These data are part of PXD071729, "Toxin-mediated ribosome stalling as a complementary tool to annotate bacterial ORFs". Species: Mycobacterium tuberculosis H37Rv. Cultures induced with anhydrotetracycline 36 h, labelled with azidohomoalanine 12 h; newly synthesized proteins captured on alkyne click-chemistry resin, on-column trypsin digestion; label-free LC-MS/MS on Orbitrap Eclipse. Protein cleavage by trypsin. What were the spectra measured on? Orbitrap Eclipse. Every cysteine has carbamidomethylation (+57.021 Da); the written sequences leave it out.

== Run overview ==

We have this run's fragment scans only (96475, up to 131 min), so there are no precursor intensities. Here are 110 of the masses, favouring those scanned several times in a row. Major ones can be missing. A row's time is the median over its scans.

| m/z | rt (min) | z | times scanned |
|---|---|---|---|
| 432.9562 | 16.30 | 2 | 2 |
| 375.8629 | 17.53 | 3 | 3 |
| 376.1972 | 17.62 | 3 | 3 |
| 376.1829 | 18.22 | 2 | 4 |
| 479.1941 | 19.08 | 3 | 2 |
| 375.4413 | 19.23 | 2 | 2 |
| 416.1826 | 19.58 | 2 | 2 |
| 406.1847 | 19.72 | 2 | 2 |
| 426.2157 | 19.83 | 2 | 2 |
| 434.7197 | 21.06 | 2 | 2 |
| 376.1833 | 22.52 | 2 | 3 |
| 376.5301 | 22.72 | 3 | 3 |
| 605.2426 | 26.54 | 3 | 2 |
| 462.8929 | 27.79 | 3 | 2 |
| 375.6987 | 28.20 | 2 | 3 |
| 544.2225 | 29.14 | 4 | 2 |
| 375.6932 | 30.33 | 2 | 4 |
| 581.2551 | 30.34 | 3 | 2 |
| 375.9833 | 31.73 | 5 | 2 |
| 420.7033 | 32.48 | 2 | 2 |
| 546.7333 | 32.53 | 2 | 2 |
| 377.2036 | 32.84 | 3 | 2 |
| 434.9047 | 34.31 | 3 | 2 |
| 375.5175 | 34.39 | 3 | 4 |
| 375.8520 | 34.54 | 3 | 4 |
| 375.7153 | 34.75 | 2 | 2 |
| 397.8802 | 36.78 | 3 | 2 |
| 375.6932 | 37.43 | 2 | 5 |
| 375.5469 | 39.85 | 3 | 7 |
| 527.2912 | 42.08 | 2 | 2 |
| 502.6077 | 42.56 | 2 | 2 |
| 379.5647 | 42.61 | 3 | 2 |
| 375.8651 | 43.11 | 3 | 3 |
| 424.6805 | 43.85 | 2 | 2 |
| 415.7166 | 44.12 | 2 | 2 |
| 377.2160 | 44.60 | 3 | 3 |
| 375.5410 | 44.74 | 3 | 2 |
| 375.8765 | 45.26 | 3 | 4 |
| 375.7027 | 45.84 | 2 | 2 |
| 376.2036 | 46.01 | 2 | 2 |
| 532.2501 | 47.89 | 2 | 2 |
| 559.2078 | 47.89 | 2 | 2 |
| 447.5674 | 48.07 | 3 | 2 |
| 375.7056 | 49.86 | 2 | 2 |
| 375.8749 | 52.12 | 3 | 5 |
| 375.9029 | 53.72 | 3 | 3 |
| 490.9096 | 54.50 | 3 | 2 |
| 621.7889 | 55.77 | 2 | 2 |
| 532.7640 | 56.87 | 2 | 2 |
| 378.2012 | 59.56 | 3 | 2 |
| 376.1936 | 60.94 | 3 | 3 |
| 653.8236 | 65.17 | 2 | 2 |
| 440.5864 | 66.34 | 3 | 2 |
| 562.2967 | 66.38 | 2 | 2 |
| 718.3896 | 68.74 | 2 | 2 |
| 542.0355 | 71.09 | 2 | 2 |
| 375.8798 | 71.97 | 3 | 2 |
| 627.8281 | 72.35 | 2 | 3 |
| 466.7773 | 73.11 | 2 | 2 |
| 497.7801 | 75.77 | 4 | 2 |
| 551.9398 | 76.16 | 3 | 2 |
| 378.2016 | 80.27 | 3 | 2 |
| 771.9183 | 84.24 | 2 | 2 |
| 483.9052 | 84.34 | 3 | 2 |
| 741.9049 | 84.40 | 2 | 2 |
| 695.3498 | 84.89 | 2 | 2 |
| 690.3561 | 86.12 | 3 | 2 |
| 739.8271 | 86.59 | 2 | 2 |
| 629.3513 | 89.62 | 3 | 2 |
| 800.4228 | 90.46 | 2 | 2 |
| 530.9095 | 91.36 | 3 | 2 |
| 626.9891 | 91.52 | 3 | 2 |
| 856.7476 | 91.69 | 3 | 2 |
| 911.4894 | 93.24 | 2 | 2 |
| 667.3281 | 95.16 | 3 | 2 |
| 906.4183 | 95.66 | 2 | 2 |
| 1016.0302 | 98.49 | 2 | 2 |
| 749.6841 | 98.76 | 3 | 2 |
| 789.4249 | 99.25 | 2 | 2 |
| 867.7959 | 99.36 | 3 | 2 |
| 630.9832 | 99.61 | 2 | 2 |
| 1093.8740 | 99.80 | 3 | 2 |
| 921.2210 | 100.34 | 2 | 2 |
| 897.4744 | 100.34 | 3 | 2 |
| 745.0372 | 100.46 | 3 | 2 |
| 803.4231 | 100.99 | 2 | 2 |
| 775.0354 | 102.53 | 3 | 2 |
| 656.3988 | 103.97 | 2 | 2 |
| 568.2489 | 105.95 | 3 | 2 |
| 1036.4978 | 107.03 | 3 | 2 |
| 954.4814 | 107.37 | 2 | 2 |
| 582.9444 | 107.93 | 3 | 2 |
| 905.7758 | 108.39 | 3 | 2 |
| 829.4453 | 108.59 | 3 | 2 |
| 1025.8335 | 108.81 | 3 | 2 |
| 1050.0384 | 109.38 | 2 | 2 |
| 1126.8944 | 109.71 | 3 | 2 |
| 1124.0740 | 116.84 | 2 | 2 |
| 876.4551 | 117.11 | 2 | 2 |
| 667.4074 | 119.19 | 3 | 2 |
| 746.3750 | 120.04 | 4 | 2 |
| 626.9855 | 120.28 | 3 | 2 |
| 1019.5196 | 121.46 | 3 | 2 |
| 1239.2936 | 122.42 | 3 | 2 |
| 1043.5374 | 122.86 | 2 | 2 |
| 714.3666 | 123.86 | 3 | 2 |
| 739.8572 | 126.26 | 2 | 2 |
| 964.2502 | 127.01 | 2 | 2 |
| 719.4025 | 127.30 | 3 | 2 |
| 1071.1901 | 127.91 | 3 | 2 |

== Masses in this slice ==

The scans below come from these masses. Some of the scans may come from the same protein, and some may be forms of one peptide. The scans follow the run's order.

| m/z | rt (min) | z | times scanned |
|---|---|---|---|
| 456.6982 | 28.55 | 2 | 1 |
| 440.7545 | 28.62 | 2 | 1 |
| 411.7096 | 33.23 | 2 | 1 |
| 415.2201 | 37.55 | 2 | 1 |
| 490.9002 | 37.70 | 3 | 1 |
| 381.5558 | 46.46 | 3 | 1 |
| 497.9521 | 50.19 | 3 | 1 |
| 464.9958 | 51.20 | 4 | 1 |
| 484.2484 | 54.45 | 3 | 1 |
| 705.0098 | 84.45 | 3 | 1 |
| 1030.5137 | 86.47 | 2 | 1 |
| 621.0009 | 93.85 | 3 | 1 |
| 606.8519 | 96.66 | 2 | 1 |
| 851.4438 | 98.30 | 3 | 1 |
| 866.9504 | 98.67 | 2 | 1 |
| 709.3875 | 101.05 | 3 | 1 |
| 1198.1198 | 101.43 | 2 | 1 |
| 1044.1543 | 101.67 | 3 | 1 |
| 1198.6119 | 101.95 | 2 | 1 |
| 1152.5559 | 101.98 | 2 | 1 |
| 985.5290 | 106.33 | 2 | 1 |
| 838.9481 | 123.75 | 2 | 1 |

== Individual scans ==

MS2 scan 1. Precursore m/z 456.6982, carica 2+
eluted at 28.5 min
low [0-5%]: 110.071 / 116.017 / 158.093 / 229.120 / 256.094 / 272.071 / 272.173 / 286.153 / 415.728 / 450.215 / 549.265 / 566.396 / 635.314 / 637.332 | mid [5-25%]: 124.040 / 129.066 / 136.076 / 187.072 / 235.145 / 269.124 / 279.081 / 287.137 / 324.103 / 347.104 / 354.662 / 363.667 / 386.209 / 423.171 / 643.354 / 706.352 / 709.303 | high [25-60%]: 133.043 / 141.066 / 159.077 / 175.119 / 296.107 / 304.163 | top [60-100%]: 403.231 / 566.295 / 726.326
Proposed peptides:
  GECYVER [very strong]
Source protein: Biotin-dependent acyl-coenzyme A carboxylase alpha3 subunit (accA3, P96890)
Ions assigned:
mz,ion
175.119,y1
304.163,y2
403.231,y3
566.295,y4
726.326,y5
363.667,y5++
187.072,b2
347.104,b3
158.093,y1-NH3
286.153,y2-H2O
287.137,y2-NH3
386.209,y3-NH3
549.265,y4-NH3
709.303,y5-NH3
354.662,y5-H2O++
159.077,a2
229.120,internal VE
296.107,internal CY-CO
324.103,internal CY
423.171,internal CYV
133.043,Imm-C(cam)
136.076,Imm-Y

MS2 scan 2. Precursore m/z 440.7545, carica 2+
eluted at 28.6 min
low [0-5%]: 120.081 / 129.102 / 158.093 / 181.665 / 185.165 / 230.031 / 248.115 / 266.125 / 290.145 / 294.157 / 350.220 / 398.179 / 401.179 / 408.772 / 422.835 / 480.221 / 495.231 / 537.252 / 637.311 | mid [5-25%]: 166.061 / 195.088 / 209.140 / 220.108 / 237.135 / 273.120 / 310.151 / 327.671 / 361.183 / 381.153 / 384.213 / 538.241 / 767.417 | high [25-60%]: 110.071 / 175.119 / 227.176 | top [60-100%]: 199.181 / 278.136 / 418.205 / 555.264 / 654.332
Proposed peptides:
  LIVHGADR [very strong]
Source protein: Biotin-dependent acyl-coenzyme A carboxylase alpha3 subunit (accA3, P96890)
Ions assigned:
mz,ion
175.119,y1
290.145,y2
361.183,y3
418.205,y4
555.264,y5
278.136,y5++
654.332,y6
327.671,y6++
767.417,y7
384.213,y7++
227.176,b2
158.093,y1-NH3
273.120,y2-NH3
401.179,y4-NH3
537.252,y5-H2O
538.241,y5-NH3
637.311,y6-NH3
199.181,a2
195.088,internal HG
209.140,internal VH-CO
237.135,internal VH
266.125,internal HGA
294.157,internal VHG
350.220,internal IVH
381.153,internal HGAD
110.071,Imm-H

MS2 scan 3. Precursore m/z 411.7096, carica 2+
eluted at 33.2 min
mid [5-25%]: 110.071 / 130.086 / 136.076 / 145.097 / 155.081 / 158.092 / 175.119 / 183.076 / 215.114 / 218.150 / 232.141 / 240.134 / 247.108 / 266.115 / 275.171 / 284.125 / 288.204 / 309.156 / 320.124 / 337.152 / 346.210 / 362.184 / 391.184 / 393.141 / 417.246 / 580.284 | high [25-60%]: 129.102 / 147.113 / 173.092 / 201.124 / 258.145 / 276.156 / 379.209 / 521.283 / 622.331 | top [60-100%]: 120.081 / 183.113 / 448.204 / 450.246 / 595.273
Proposed peptides:
  EATAAFGR [very strong]
Source protein: Biotin-dependent acyl-coenzyme A carboxylase alpha3 subunit (accA3, P96890)
Ions assigned:
mz,ion
175.119,y1
232.141,y2
379.209,y3
450.246,y4
521.283,y5
622.331,y6
158.092,y1-NH3
215.114,y2-NH3
362.184,y3-NH3
183.076,b2-H2O
284.125,b3-H2O
173.092,a2
120.081,Imm-F

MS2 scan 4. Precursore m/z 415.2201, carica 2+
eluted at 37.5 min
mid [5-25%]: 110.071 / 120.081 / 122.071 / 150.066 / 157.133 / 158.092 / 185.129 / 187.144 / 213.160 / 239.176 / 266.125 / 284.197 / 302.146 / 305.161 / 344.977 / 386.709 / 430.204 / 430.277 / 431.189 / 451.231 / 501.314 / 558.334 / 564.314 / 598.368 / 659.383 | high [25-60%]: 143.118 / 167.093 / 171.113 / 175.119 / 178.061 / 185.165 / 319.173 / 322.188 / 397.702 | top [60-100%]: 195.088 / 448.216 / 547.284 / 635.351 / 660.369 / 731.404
Proposed peptides:
  GHAIEFR [very strong]
Source protein: Biotin-dependent acyl-coenzyme A carboxylase alpha3 subunit (accA3, P96890)
Ions assigned:
mz,ion
175.119,y1
322.188,y2
451.231,y3
564.314,y4
635.351,y5
386.709,y6++
195.088,b2
266.125,b3
158.092,y1-NH3
305.161,y2-NH3
547.284,y4-NH3
167.093,a2
157.133,internal AI-CO
185.129,internal AI
110.071,Imm-H
120.081,Imm-F
Likely interfering peptide: VALVEGSR, charge 2, m/z 415.74; its peaks: b2 171.113, b3 284.197, y3 319.173, y4 448.216, y6 660.369, y7 731.404

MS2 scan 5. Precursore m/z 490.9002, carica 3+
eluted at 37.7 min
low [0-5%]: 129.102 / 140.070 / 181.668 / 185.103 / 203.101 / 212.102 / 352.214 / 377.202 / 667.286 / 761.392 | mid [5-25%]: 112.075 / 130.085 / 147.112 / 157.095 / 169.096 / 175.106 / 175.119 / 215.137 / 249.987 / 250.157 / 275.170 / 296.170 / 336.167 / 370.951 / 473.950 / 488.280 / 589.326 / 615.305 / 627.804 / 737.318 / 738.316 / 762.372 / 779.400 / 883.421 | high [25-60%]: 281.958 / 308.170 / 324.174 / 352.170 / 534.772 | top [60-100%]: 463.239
Proposed peptides:
  TDGEPLDEDARPR [moderate]
Source protein: Biotin-dependent acyl-coenzyme A carboxylase alpha3 subunit (accA3, P96890), if the peptide is right
Ions assigned:
mz,ion
175.119,y1
250.157,y4++
534.772,y9++
627.804,y11++

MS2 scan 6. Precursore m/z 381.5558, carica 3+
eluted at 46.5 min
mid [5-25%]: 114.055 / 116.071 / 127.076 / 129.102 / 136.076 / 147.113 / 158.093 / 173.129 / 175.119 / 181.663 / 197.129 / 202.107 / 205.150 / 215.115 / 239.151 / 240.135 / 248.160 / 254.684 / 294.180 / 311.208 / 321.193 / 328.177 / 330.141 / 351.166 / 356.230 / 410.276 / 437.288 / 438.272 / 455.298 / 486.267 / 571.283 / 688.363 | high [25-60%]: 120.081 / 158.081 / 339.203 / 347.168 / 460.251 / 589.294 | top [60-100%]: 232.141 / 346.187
Proposed peptides:
  QKVVVEIDGR [very strong]
Source protein: Biotin-dependent acyl-coenzyme A carboxylase alpha3 subunit (accA3, P96890)
Ions assigned:
mz,ion
175.119,y1
232.141,y2
347.168,y3
460.251,y4
589.294,y5
688.363,y6
356.230,b3
455.298,b4
158.093,y1-NH3
215.115,y2-NH3
330.141,y3-NH3
571.283,y5-H2O
239.151,b2-H2O
240.135,b2-NH3
120.081,b2-H2O++
339.203,b3-NH3
437.288,b4-H2O
438.272,b4-NH3

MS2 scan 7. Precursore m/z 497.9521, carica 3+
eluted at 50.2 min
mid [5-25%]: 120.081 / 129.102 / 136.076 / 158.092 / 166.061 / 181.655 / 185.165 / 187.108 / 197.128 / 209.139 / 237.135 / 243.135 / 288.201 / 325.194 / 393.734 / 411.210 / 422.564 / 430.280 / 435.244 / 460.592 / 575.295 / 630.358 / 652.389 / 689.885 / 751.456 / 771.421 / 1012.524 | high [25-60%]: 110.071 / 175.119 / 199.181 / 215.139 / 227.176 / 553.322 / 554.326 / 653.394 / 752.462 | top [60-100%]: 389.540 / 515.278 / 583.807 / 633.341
Against scan 2, the neutral mass is about 611.34 Da heavier. Recurring here: that scan's b2 and y1. Shifted by that mass, divided by the ion's charge: scan 2's y5++ to 583.807 (y11++ here), y6++ to 633.341 (y12++ here), y7++ to 689.885 (y13++ here).
Proposed peptides:
  LIVHGADRAEALAR [very strong]
Source protein: Biotin-dependent acyl-coenzyme A carboxylase alpha3 subunit (accA3, P96890)
Ions assigned:
mz,ion
175.119,y1
430.280,y4
630.358,y6
393.734,y7++
515.278,y10++
583.807,y11++
389.540,y11+++
633.341,y12++
422.564,y12+++
689.885,y13++
227.176,b2
158.092,y1-NH3
1012.524,y10-NH3
575.295,y11-NH3++
199.181,a2
209.139,internal VH-CO
237.135,internal VH
110.071,Imm-H

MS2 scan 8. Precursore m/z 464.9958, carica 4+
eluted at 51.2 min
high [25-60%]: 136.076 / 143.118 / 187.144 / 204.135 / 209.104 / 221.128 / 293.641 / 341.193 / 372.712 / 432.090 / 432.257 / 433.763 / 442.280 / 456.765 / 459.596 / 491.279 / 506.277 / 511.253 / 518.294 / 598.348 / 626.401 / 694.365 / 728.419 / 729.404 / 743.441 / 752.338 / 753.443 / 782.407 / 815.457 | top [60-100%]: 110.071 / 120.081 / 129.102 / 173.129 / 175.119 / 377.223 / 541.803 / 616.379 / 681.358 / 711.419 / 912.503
Proposed peptides:
  VAEIEHQHPSFAHVVR via the M+1 peak [strong]
Source protein: Possible transcriptional regulatory protein (Probably TetR-family) (Rv0653c, P96941)
Ions assigned:
mz,ion
175.119,y1
728.419,y6
815.457,y7
912.503,y8
143.118,a2
110.071,Imm-H
120.081,Imm-F

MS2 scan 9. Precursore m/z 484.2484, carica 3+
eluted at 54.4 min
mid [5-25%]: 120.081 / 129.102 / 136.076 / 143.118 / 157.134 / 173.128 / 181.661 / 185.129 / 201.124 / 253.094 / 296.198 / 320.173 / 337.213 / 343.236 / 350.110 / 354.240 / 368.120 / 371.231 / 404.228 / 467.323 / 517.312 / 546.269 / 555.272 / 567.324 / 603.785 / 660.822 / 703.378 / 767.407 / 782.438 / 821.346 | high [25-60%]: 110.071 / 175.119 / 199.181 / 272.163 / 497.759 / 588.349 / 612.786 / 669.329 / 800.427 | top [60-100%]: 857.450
Proposed peptides:
  LLDDHGPDALQTR [very strong]
Source protein: Possible transcriptional regulatory protein (Probably TetR-family) (Rv0653c, P96941)
Ions assigned:
mz,ion
175.119,y1
404.228,y3
517.312,y4
588.349,y5
703.378,y6
800.427,y7
857.450,y8
497.759,y9++
555.272,y10++
612.786,y11++
669.329,y12++
546.269,y10-H2O++
603.785,y11-H2O++
660.822,y12-NH3++
199.181,a2
157.134,internal AL-CO
185.129,internal AL
253.094,internal DH
368.120,internal DDH
110.071,Imm-H

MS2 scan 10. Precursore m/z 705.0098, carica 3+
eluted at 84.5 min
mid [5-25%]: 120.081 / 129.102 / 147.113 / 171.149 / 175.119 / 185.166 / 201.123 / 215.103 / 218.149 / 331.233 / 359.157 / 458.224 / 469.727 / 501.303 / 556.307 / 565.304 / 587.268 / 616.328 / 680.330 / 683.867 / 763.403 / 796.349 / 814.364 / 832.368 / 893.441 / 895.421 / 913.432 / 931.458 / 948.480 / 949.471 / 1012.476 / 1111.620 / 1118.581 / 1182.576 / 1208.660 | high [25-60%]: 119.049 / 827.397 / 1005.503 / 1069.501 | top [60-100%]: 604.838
Proposed peptides:
  VDSGVETGSVIGGQFDSM(+15.99)LAK [very strong]
Source protein: Biotin-dependent acyl-coenzyme A carboxylase alpha3 subunit (accA3, P96890)
Ions assigned:
mz,ion
147.113,y1
218.149,y2
331.233,y3
565.304,y5
680.330,y6
827.397,y7
1012.476,y9
1069.501,y10
1182.576,y11
215.103,b2
359.157,b4
458.224,b5
587.268,b6
832.368,b9
129.102,y1-H2O
201.123,y2-NH3
501.303,y5-CH4SO
616.328,y6-CH4SO
763.403,y7-CH4SO
948.480,y9-CH4SO
1005.503,y10-CH4SO
1118.581,y11-CH4SO
814.364,b9-H2O
913.432,b10-H2O
120.081,Imm-F

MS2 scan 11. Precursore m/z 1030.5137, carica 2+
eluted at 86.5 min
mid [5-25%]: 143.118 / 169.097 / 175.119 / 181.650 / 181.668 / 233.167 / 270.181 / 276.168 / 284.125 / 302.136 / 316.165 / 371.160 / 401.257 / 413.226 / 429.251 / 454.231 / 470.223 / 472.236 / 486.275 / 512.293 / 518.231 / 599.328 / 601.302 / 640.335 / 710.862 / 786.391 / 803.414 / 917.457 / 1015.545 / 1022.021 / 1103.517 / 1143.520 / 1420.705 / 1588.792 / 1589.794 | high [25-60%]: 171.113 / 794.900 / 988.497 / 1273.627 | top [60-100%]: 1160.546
Proposed peptides:
  AVVSDPAFIGDANGFSVHTR [very strong]
Source protein: Biotin-dependent acyl-coenzyme A carboxylase alpha3 subunit (accA3, P96890)
Ions assigned:
mz,ion
175.119,y1
276.168,y2
413.226,y3
512.293,y4
599.328,y5
803.414,y7
917.457,y8
988.497,y9
1103.517,y10
1160.546,y11
1273.627,y12
1420.705,y13
710.862,y13++
1588.792,y15
794.900,y15++
171.113,b2
270.181,b3
472.236,b5
640.335,b7
786.391,y7-NH3
1143.520,y11-NH3
454.231,b5-H2O
143.118,a2
169.097,internal PA
284.125,internal DPA
302.136,internal VSD
316.165,internal PAF
371.160,internal SDPA
429.251,internal PAFI
486.275,internal PAFIG
601.302,internal PAFIGD
1589.794,y15 isotope

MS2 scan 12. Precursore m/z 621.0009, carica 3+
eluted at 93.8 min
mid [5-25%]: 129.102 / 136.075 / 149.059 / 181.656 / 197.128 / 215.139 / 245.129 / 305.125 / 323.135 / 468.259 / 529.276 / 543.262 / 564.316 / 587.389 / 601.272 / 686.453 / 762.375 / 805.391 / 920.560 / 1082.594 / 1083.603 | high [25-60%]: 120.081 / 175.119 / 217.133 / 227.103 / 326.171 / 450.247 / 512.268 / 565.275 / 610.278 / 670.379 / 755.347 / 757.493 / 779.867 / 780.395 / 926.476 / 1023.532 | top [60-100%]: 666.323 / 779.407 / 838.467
Proposed peptides:
  KLVEEAPAPFLTDFQR [very strong]
Source protein: Biotin-dependent acyl-coenzyme A carboxylase alpha3 subunit (accA3, P96890)
Ions assigned:
mz,ion
175.119,y1
450.247,y3
565.275,y4
666.323,y5
779.407,y6
926.476,y7
1023.532,y8
512.268,y8++
670.379,b6
838.467,b8
1082.594,b10
762.375,y6-NH3
197.128,internal LT-H2O
215.139,internal LT
217.133,internal PF-CO
245.129,internal PF
120.081,Imm-F
1083.603,b10 isotope

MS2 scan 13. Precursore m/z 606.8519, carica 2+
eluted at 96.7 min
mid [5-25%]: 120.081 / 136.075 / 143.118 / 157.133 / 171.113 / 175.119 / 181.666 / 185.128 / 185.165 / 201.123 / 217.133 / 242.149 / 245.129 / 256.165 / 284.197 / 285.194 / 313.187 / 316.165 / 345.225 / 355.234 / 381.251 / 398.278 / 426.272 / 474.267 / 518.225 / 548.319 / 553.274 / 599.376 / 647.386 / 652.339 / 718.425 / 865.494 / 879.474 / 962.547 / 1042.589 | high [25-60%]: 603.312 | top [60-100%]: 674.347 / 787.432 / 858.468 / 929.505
Proposed peptides:
  GLIAAIAEEGLR [very strong]
Source protein: Possible transcriptional regulatory protein (Probably TetR-family) (Rv0653c, P96941)
Ions assigned:
mz,ion
175.119,y1
345.225,y3
474.267,y4
603.312,y5
674.347,y6
787.432,y7
858.468,y8
929.505,y9
1042.589,y10
171.113,b2
284.197,b3
355.234,b4
426.272,b5
143.118,a2
398.278,a5
157.133,internal IA-CO
185.128,internal IA
256.165,internal IAA

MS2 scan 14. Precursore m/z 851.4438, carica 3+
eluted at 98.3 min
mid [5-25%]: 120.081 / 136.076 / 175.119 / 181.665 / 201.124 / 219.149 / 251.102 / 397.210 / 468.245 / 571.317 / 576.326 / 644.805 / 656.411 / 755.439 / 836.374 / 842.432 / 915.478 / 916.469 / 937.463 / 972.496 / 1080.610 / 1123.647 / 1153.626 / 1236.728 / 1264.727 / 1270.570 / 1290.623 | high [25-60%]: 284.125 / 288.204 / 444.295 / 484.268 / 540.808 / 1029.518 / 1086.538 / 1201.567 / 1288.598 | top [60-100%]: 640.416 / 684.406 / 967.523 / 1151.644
Proposed peptides:
  RVEVSLPADLALSN(+0.98)GGGCDPVGVIR [weak]
Source protein: Biotin-dependent acyl-coenzyme A carboxylase alpha3 subunit (accA3, P96890), if the peptide is right
Ions assigned:
mz,ion
175.119,y1
288.204,y2
444.295,y4
640.416,y6
755.439,y7
915.478,y8
972.496,y9
1029.518,y10
1086.538,y11
1201.567,y12
1288.598,y13
644.805,y13++
571.317,b5
684.406,b6
967.523,b9
484.268,b9++
1080.610,b10
540.808,b10++
1151.644,b11
576.326,b11++
1264.727,b12
120.081,b2-NH3++
656.411,a6
1123.647,a11
1236.728,a12
201.124,internal SL
284.125,internal PAD
397.210,internal LPAD
468.245,internal PADLA

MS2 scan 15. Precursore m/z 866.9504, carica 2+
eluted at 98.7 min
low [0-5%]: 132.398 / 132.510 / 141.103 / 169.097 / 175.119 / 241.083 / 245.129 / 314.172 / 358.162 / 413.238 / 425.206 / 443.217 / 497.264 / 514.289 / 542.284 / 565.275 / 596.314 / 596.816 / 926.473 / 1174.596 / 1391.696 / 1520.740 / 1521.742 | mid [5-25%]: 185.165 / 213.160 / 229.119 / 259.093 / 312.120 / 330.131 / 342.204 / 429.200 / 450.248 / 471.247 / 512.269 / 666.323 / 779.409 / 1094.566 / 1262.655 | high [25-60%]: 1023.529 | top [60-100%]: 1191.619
Compared with scan 12, the neutral mass is about 128.09 Da lighter. Shared peaks include that scan's y1, y3, y4, y5, y6, y7, y8 and y8++. Moved by the same mass: scan 12's b6 to 542.284 (b5 here).
Proposed peptides:
  LVEEAPAPFLTDFQR [very strong]
Source protein: Biotin-dependent acyl-coenzyme A carboxylase alpha3 subunit (accA3, P96890)
Ions assigned:
mz,ion
175.119,y1
450.248,y3
565.275,y4
666.323,y5
779.409,y6
926.473,y7
1023.529,y8
512.269,y8++
1094.566,y9
1191.619,y10
596.314,y10++
1262.655,y11
1391.696,y12
1520.740,y13
213.160,b2
342.204,b3
471.247,b4
542.284,b5
1174.596,y10-NH3
185.165,a2
514.289,a5
141.103,internal AP-CO
169.097,internal AP
229.119,internal VE
241.083,internal EE-H2O
245.129,internal PF
259.093,internal EE
312.120,internal EEA-H2O
330.131,internal EEA
358.162,internal VEE
429.200,internal VEEA
596.816,y10++ isotope
1521.742,y13 isotope

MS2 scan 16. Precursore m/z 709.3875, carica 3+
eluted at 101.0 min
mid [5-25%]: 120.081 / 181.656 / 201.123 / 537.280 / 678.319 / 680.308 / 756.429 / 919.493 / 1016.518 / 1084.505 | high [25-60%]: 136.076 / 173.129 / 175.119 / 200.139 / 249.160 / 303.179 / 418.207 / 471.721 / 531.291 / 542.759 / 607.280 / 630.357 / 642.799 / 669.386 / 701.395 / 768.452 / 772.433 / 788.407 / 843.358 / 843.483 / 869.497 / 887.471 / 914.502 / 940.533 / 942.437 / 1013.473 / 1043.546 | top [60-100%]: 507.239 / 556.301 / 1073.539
Proposed peptides:
  RALNEFGVEGLATVIPFHR [very strong]
Source protein: Biotin-dependent acyl-coenzyme A carboxylase alpha3 subunit (accA3, P96890)
Ions assigned:
mz,ion
175.119,y1
556.301,y4
669.386,y5
768.452,y6
869.497,y7
940.533,y8
788.407,b7
887.471,b8
1016.518,b9
1073.539,b10
537.280,b10++
120.081,Imm-F
Likely interfering peptide: HEAEVGGYVAAEAAAAVLDAGR, charge 3, m/z 709.69; its peaks: y3 303.179, y4 418.207, y5 531.291, y6 630.357, y7 701.395, y8 772.433, y10 914.502, b9 942.437, b10 1013.473, y11 1043.546, b11 1084.505

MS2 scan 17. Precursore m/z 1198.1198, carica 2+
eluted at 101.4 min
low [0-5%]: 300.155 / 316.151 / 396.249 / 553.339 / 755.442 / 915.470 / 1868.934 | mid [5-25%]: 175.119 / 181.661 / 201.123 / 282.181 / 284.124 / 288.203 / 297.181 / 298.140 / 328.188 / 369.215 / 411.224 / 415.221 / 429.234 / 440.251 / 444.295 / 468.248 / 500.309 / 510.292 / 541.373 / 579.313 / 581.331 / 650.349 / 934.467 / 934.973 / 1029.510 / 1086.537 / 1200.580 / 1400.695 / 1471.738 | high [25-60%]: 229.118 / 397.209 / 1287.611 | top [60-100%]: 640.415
Proposed peptides:
  VEVSLPADLALSNGGGCDPVGVIR [very strong]
Source protein: Biotin-dependent acyl-coenzyme A carboxylase alpha3 subunit (accA3, P96890)
Ions assigned:
mz,ion
175.119,y1
288.203,y2
444.295,y4
640.415,y6
755.442,y7
915.470,y8
1029.510,y10
1086.537,y11
1200.580,y12
1287.611,y13
1400.695,y14
1471.738,y15
934.467,y19++
229.118,b2
328.188,b3
415.221,b4
397.209,b4-H2O
510.292,b5-H2O
201.123,a2
282.181,internal LPA
284.124,internal PAD
298.140,internal EVS-H2O
300.155,internal ADL
316.151,internal EVS
369.215,internal SLPA
429.234,internal EVSL
468.248,internal PADLA
581.331,internal PADLAL
934.973,y19++ isotope

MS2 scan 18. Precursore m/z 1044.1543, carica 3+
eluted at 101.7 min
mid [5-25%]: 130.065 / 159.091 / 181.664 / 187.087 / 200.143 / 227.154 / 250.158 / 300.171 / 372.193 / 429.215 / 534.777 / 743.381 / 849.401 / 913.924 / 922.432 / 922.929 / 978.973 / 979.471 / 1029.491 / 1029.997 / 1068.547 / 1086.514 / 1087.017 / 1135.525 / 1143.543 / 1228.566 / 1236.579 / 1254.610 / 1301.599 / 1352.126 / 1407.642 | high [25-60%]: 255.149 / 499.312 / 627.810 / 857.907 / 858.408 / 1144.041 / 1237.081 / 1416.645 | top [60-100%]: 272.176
Proposed peptides:
  WIETEWNNTIEPFTDGEPLDEDARPR [very strong]
Source protein: Biotin-dependent acyl-coenzyme A carboxylase alpha3 subunit (accA3, P96890)
Ions assigned:
mz,ion
272.176,y2
499.312,y4
250.158,y4++
743.381,y6
372.193,y6++
858.408,y7
1068.547,y9
534.777,y9++
1254.610,y11
627.810,y11++
857.907,y15++
922.432,y16++
978.973,y17++
1029.491,y18++
1086.514,y19++
1143.543,y20++
1236.579,y21++
300.171,b2
429.215,b3
1416.645,b11
255.149,y2-NH3
849.401,y15-NH3++
913.924,y16-NH3++
1407.642,y24-NH3++
159.091,Imm-W
922.929,y16++ isotope
979.471,y17++ isotope
1029.997,y18++ isotope
1144.041,y20++ isotope

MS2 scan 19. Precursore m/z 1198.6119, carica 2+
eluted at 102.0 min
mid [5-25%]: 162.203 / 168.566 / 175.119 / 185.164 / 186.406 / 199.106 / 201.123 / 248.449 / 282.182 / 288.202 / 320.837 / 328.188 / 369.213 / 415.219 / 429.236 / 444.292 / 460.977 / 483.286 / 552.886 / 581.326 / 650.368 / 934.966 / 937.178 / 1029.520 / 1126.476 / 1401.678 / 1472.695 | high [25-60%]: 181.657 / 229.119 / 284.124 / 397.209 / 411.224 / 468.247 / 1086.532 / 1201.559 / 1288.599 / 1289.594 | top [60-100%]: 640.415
Against scan 17, this peptide measures about 0.98 Da heavier. Shared peaks include that scan's b3, b4, y1, y2, y4, y6, y10 and y11. Moved by the same mass, divided by the ion's charge: that scan's y12 to 1201.559, y13 to 1288.599, y14 to 1401.678, y15 to 1472.695, y19++ to 934.966.
Proposed peptides:
  VEVSLPADLALSN(+0.98)GGGCDPVGVIR [very strong]
Source protein: Biotin-dependent acyl-coenzyme A carboxylase alpha3 subunit (accA3, P96890)
Ions assigned:
mz,ion
175.119,y1
288.202,y2
444.292,y4
640.415,y6
1029.520,y10
1086.532,y11
1201.559,y12
1288.599,y13
1401.678,y14
1472.695,y15
934.966,y19++
229.119,b2
328.188,b3
415.219,b4
397.209,b4-H2O
201.123,a2
282.182,internal LPA
284.124,internal PAD
369.213,internal SLPA
429.236,internal EVSL
468.247,internal PADLA
581.326,internal PADLAL
1289.594,y13 isotope

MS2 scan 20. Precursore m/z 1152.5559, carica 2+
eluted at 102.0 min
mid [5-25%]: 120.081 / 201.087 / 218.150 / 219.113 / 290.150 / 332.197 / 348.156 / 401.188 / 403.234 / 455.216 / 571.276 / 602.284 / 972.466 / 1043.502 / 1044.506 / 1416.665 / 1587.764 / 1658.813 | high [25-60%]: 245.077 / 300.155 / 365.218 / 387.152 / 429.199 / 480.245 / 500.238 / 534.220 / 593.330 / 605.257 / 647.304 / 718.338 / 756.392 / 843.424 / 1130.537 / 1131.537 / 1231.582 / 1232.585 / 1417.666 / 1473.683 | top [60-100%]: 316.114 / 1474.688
Proposed peptides:
  LADEAFALGGQTSAESYLDFAK [very strong]
Source protein: Biotin-dependent acyl-coenzyme A carboxylase alpha3 subunit (accA3, P96890)
Ions assigned:
mz,ion
218.150,y2
365.218,y3
480.245,y4
593.330,y5
756.392,y6
843.424,y7
972.466,y8
1043.502,y9
1130.537,y10
1231.582,y11
1416.665,y13
1473.683,y14
300.155,b3
429.199,b4
500.238,b5
647.304,b6
718.338,b7
201.087,internal EA
219.113,internal AF
245.077,internal DE
290.150,internal AFA
316.114,internal ADE
332.197,internal FAL
348.156,internal EAF
387.152,internal ADEA
403.234,internal AFAL
120.081,Imm-F
1044.506,y9 isotope
1131.537,y10 isotope
1232.585,y11 isotope

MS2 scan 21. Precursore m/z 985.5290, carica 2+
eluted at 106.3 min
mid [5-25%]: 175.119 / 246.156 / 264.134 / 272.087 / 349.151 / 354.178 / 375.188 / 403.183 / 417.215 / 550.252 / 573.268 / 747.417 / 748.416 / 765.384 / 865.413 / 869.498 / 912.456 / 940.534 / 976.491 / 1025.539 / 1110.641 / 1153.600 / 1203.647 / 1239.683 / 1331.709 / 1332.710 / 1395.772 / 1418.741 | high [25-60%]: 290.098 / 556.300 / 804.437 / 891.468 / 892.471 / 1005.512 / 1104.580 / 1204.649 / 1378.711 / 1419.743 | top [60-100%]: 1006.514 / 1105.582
Against scan 16, this peptide measures about 156.10 Da lighter. Shared peaks include that scan's y1, y4, y7 and y8.
Proposed peptides:
  ALNEFGVEGLATVIPFHR [strong]
Source protein: Biotin-dependent acyl-coenzyme A carboxylase alpha3 subunit (accA3, P96890)
Ions assigned:
mz,ion
175.119,y1
556.300,y4
869.498,y7
940.534,y8
1110.641,y10
1239.683,y11
1395.772,y13
Likely interfering peptide: SSDLFSQVVNSGPGSFLAR, charge 2, m/z 984.50; its peaks: y2 246.156, b3 290.098, b4 403.183, b5 550.252, y7 747.417, y8 804.437, y9 891.468, y10 1005.512, y11 1104.580, y12 1203.647, y13 1331.709, y14 1418.741

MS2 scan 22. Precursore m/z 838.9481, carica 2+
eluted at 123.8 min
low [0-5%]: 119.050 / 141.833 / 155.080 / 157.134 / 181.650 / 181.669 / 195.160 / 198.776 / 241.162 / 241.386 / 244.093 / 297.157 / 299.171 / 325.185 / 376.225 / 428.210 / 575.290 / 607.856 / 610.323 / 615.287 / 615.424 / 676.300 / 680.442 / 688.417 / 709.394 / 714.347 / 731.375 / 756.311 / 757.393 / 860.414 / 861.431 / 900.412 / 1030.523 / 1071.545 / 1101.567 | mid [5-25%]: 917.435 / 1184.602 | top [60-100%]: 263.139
Proposed peptides:
  ALNEFGVEGLATVIPF [very strong]
Source protein: Biotin-dependent acyl-coenzyme A carboxylase alpha3 subunit (accA3, P96890)
Ions assigned:
mz,ion
263.139,y2
376.225,y3
299.171,b3
428.210,b4
575.290,b5
731.375,b7
860.414,b8
917.435,b9
1030.523,b10
1101.567,b11
615.287,b6-NH3
714.347,b7-NH3
900.412,b9-NH3
1184.602,b12-H2O
157.134,a2
244.093,internal NE

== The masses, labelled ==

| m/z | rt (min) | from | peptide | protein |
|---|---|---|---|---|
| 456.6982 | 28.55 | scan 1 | GECYVER | accA3 |
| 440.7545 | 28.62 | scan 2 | LIVHGADR | accA3 |
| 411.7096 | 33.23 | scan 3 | EATAAFGR | accA3 |
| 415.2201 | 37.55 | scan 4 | GHAIEFR | accA3 |
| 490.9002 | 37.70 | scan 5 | TDGEPLDEDARPR (uncertain) | accA3, if the peptide is right |
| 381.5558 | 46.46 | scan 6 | QKVVVEIDGR | accA3 |
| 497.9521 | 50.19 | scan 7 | LIVHGADRAEALAR | accA3 |
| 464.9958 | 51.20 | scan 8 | VAEIEHQHPSFAHVVR via the M+1 peak | Possible transcriptional regulatory protein (Probably TetR-family) (P96941) |
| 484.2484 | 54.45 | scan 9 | LLDDHGPDALQTR | Possible transcriptional regulatory protein (Probably TetR-family) (P96941) |
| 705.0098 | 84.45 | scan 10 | VDSGVETGSVIGGQFDSM(+15.99)LAK | accA3 |
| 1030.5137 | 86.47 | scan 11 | AVVSDPAFIGDANGFSVHTR | accA3 |
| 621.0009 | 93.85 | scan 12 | KLVEEAPAPFLTDFQR | accA3 |
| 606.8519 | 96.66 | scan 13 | GLIAAIAEEGLR | Possible transcriptional regulatory protein (Probably TetR-family) (P96941) |
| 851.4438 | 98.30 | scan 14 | RVEVSLPADLALSN(+0.98)GGGCDPVGVIR (only a guess) | accA3, if the peptide is right |
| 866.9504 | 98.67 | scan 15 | LVEEAPAPFLTDFQR | accA3 |
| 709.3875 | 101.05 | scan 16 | RALNEFGVEGLATVIPFHR | accA3 |
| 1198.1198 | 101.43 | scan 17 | VEVSLPADLALSNGGGCDPVGVIR | accA3 |
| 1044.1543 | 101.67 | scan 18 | WIETEWNNTIEPFTDGEPLDEDARPR | accA3 |
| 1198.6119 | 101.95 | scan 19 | VEVSLPADLALSN(+0.98)GGGCDPVGVIR | accA3 |
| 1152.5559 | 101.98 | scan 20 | LADEAFALGGQTSAESYLDFAK | accA3 |
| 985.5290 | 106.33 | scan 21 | ALNEFGVEGLATVIPFHR | accA3 |
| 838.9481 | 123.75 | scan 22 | ALNEFGVEGLATVIPF | accA3 |

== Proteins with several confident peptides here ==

- Scans 1, 2, 3, 4, 6, 7, 10, 11, 12, 15, 16, 17, 18, 19, 20, 21 and 22: 16 peptides of Biotin-dependent acyl-coenzyme A carboxylase alpha3 subunit (accA3, P96890). These scans cover residues 54-75, 197-211, 247-262, 341-347, 377-411, 414-488 and 490-513 of its 600 residues. Scans 5 and 14 may belong here too.
- Scans 8, 9 and 13: 3 peptides of Possible transcriptional regulatory protein (Probably TetR-family) (Rv0653c, P96941). These scans cover residues 18-30, 52-63 and 123-138 of its 231 residues.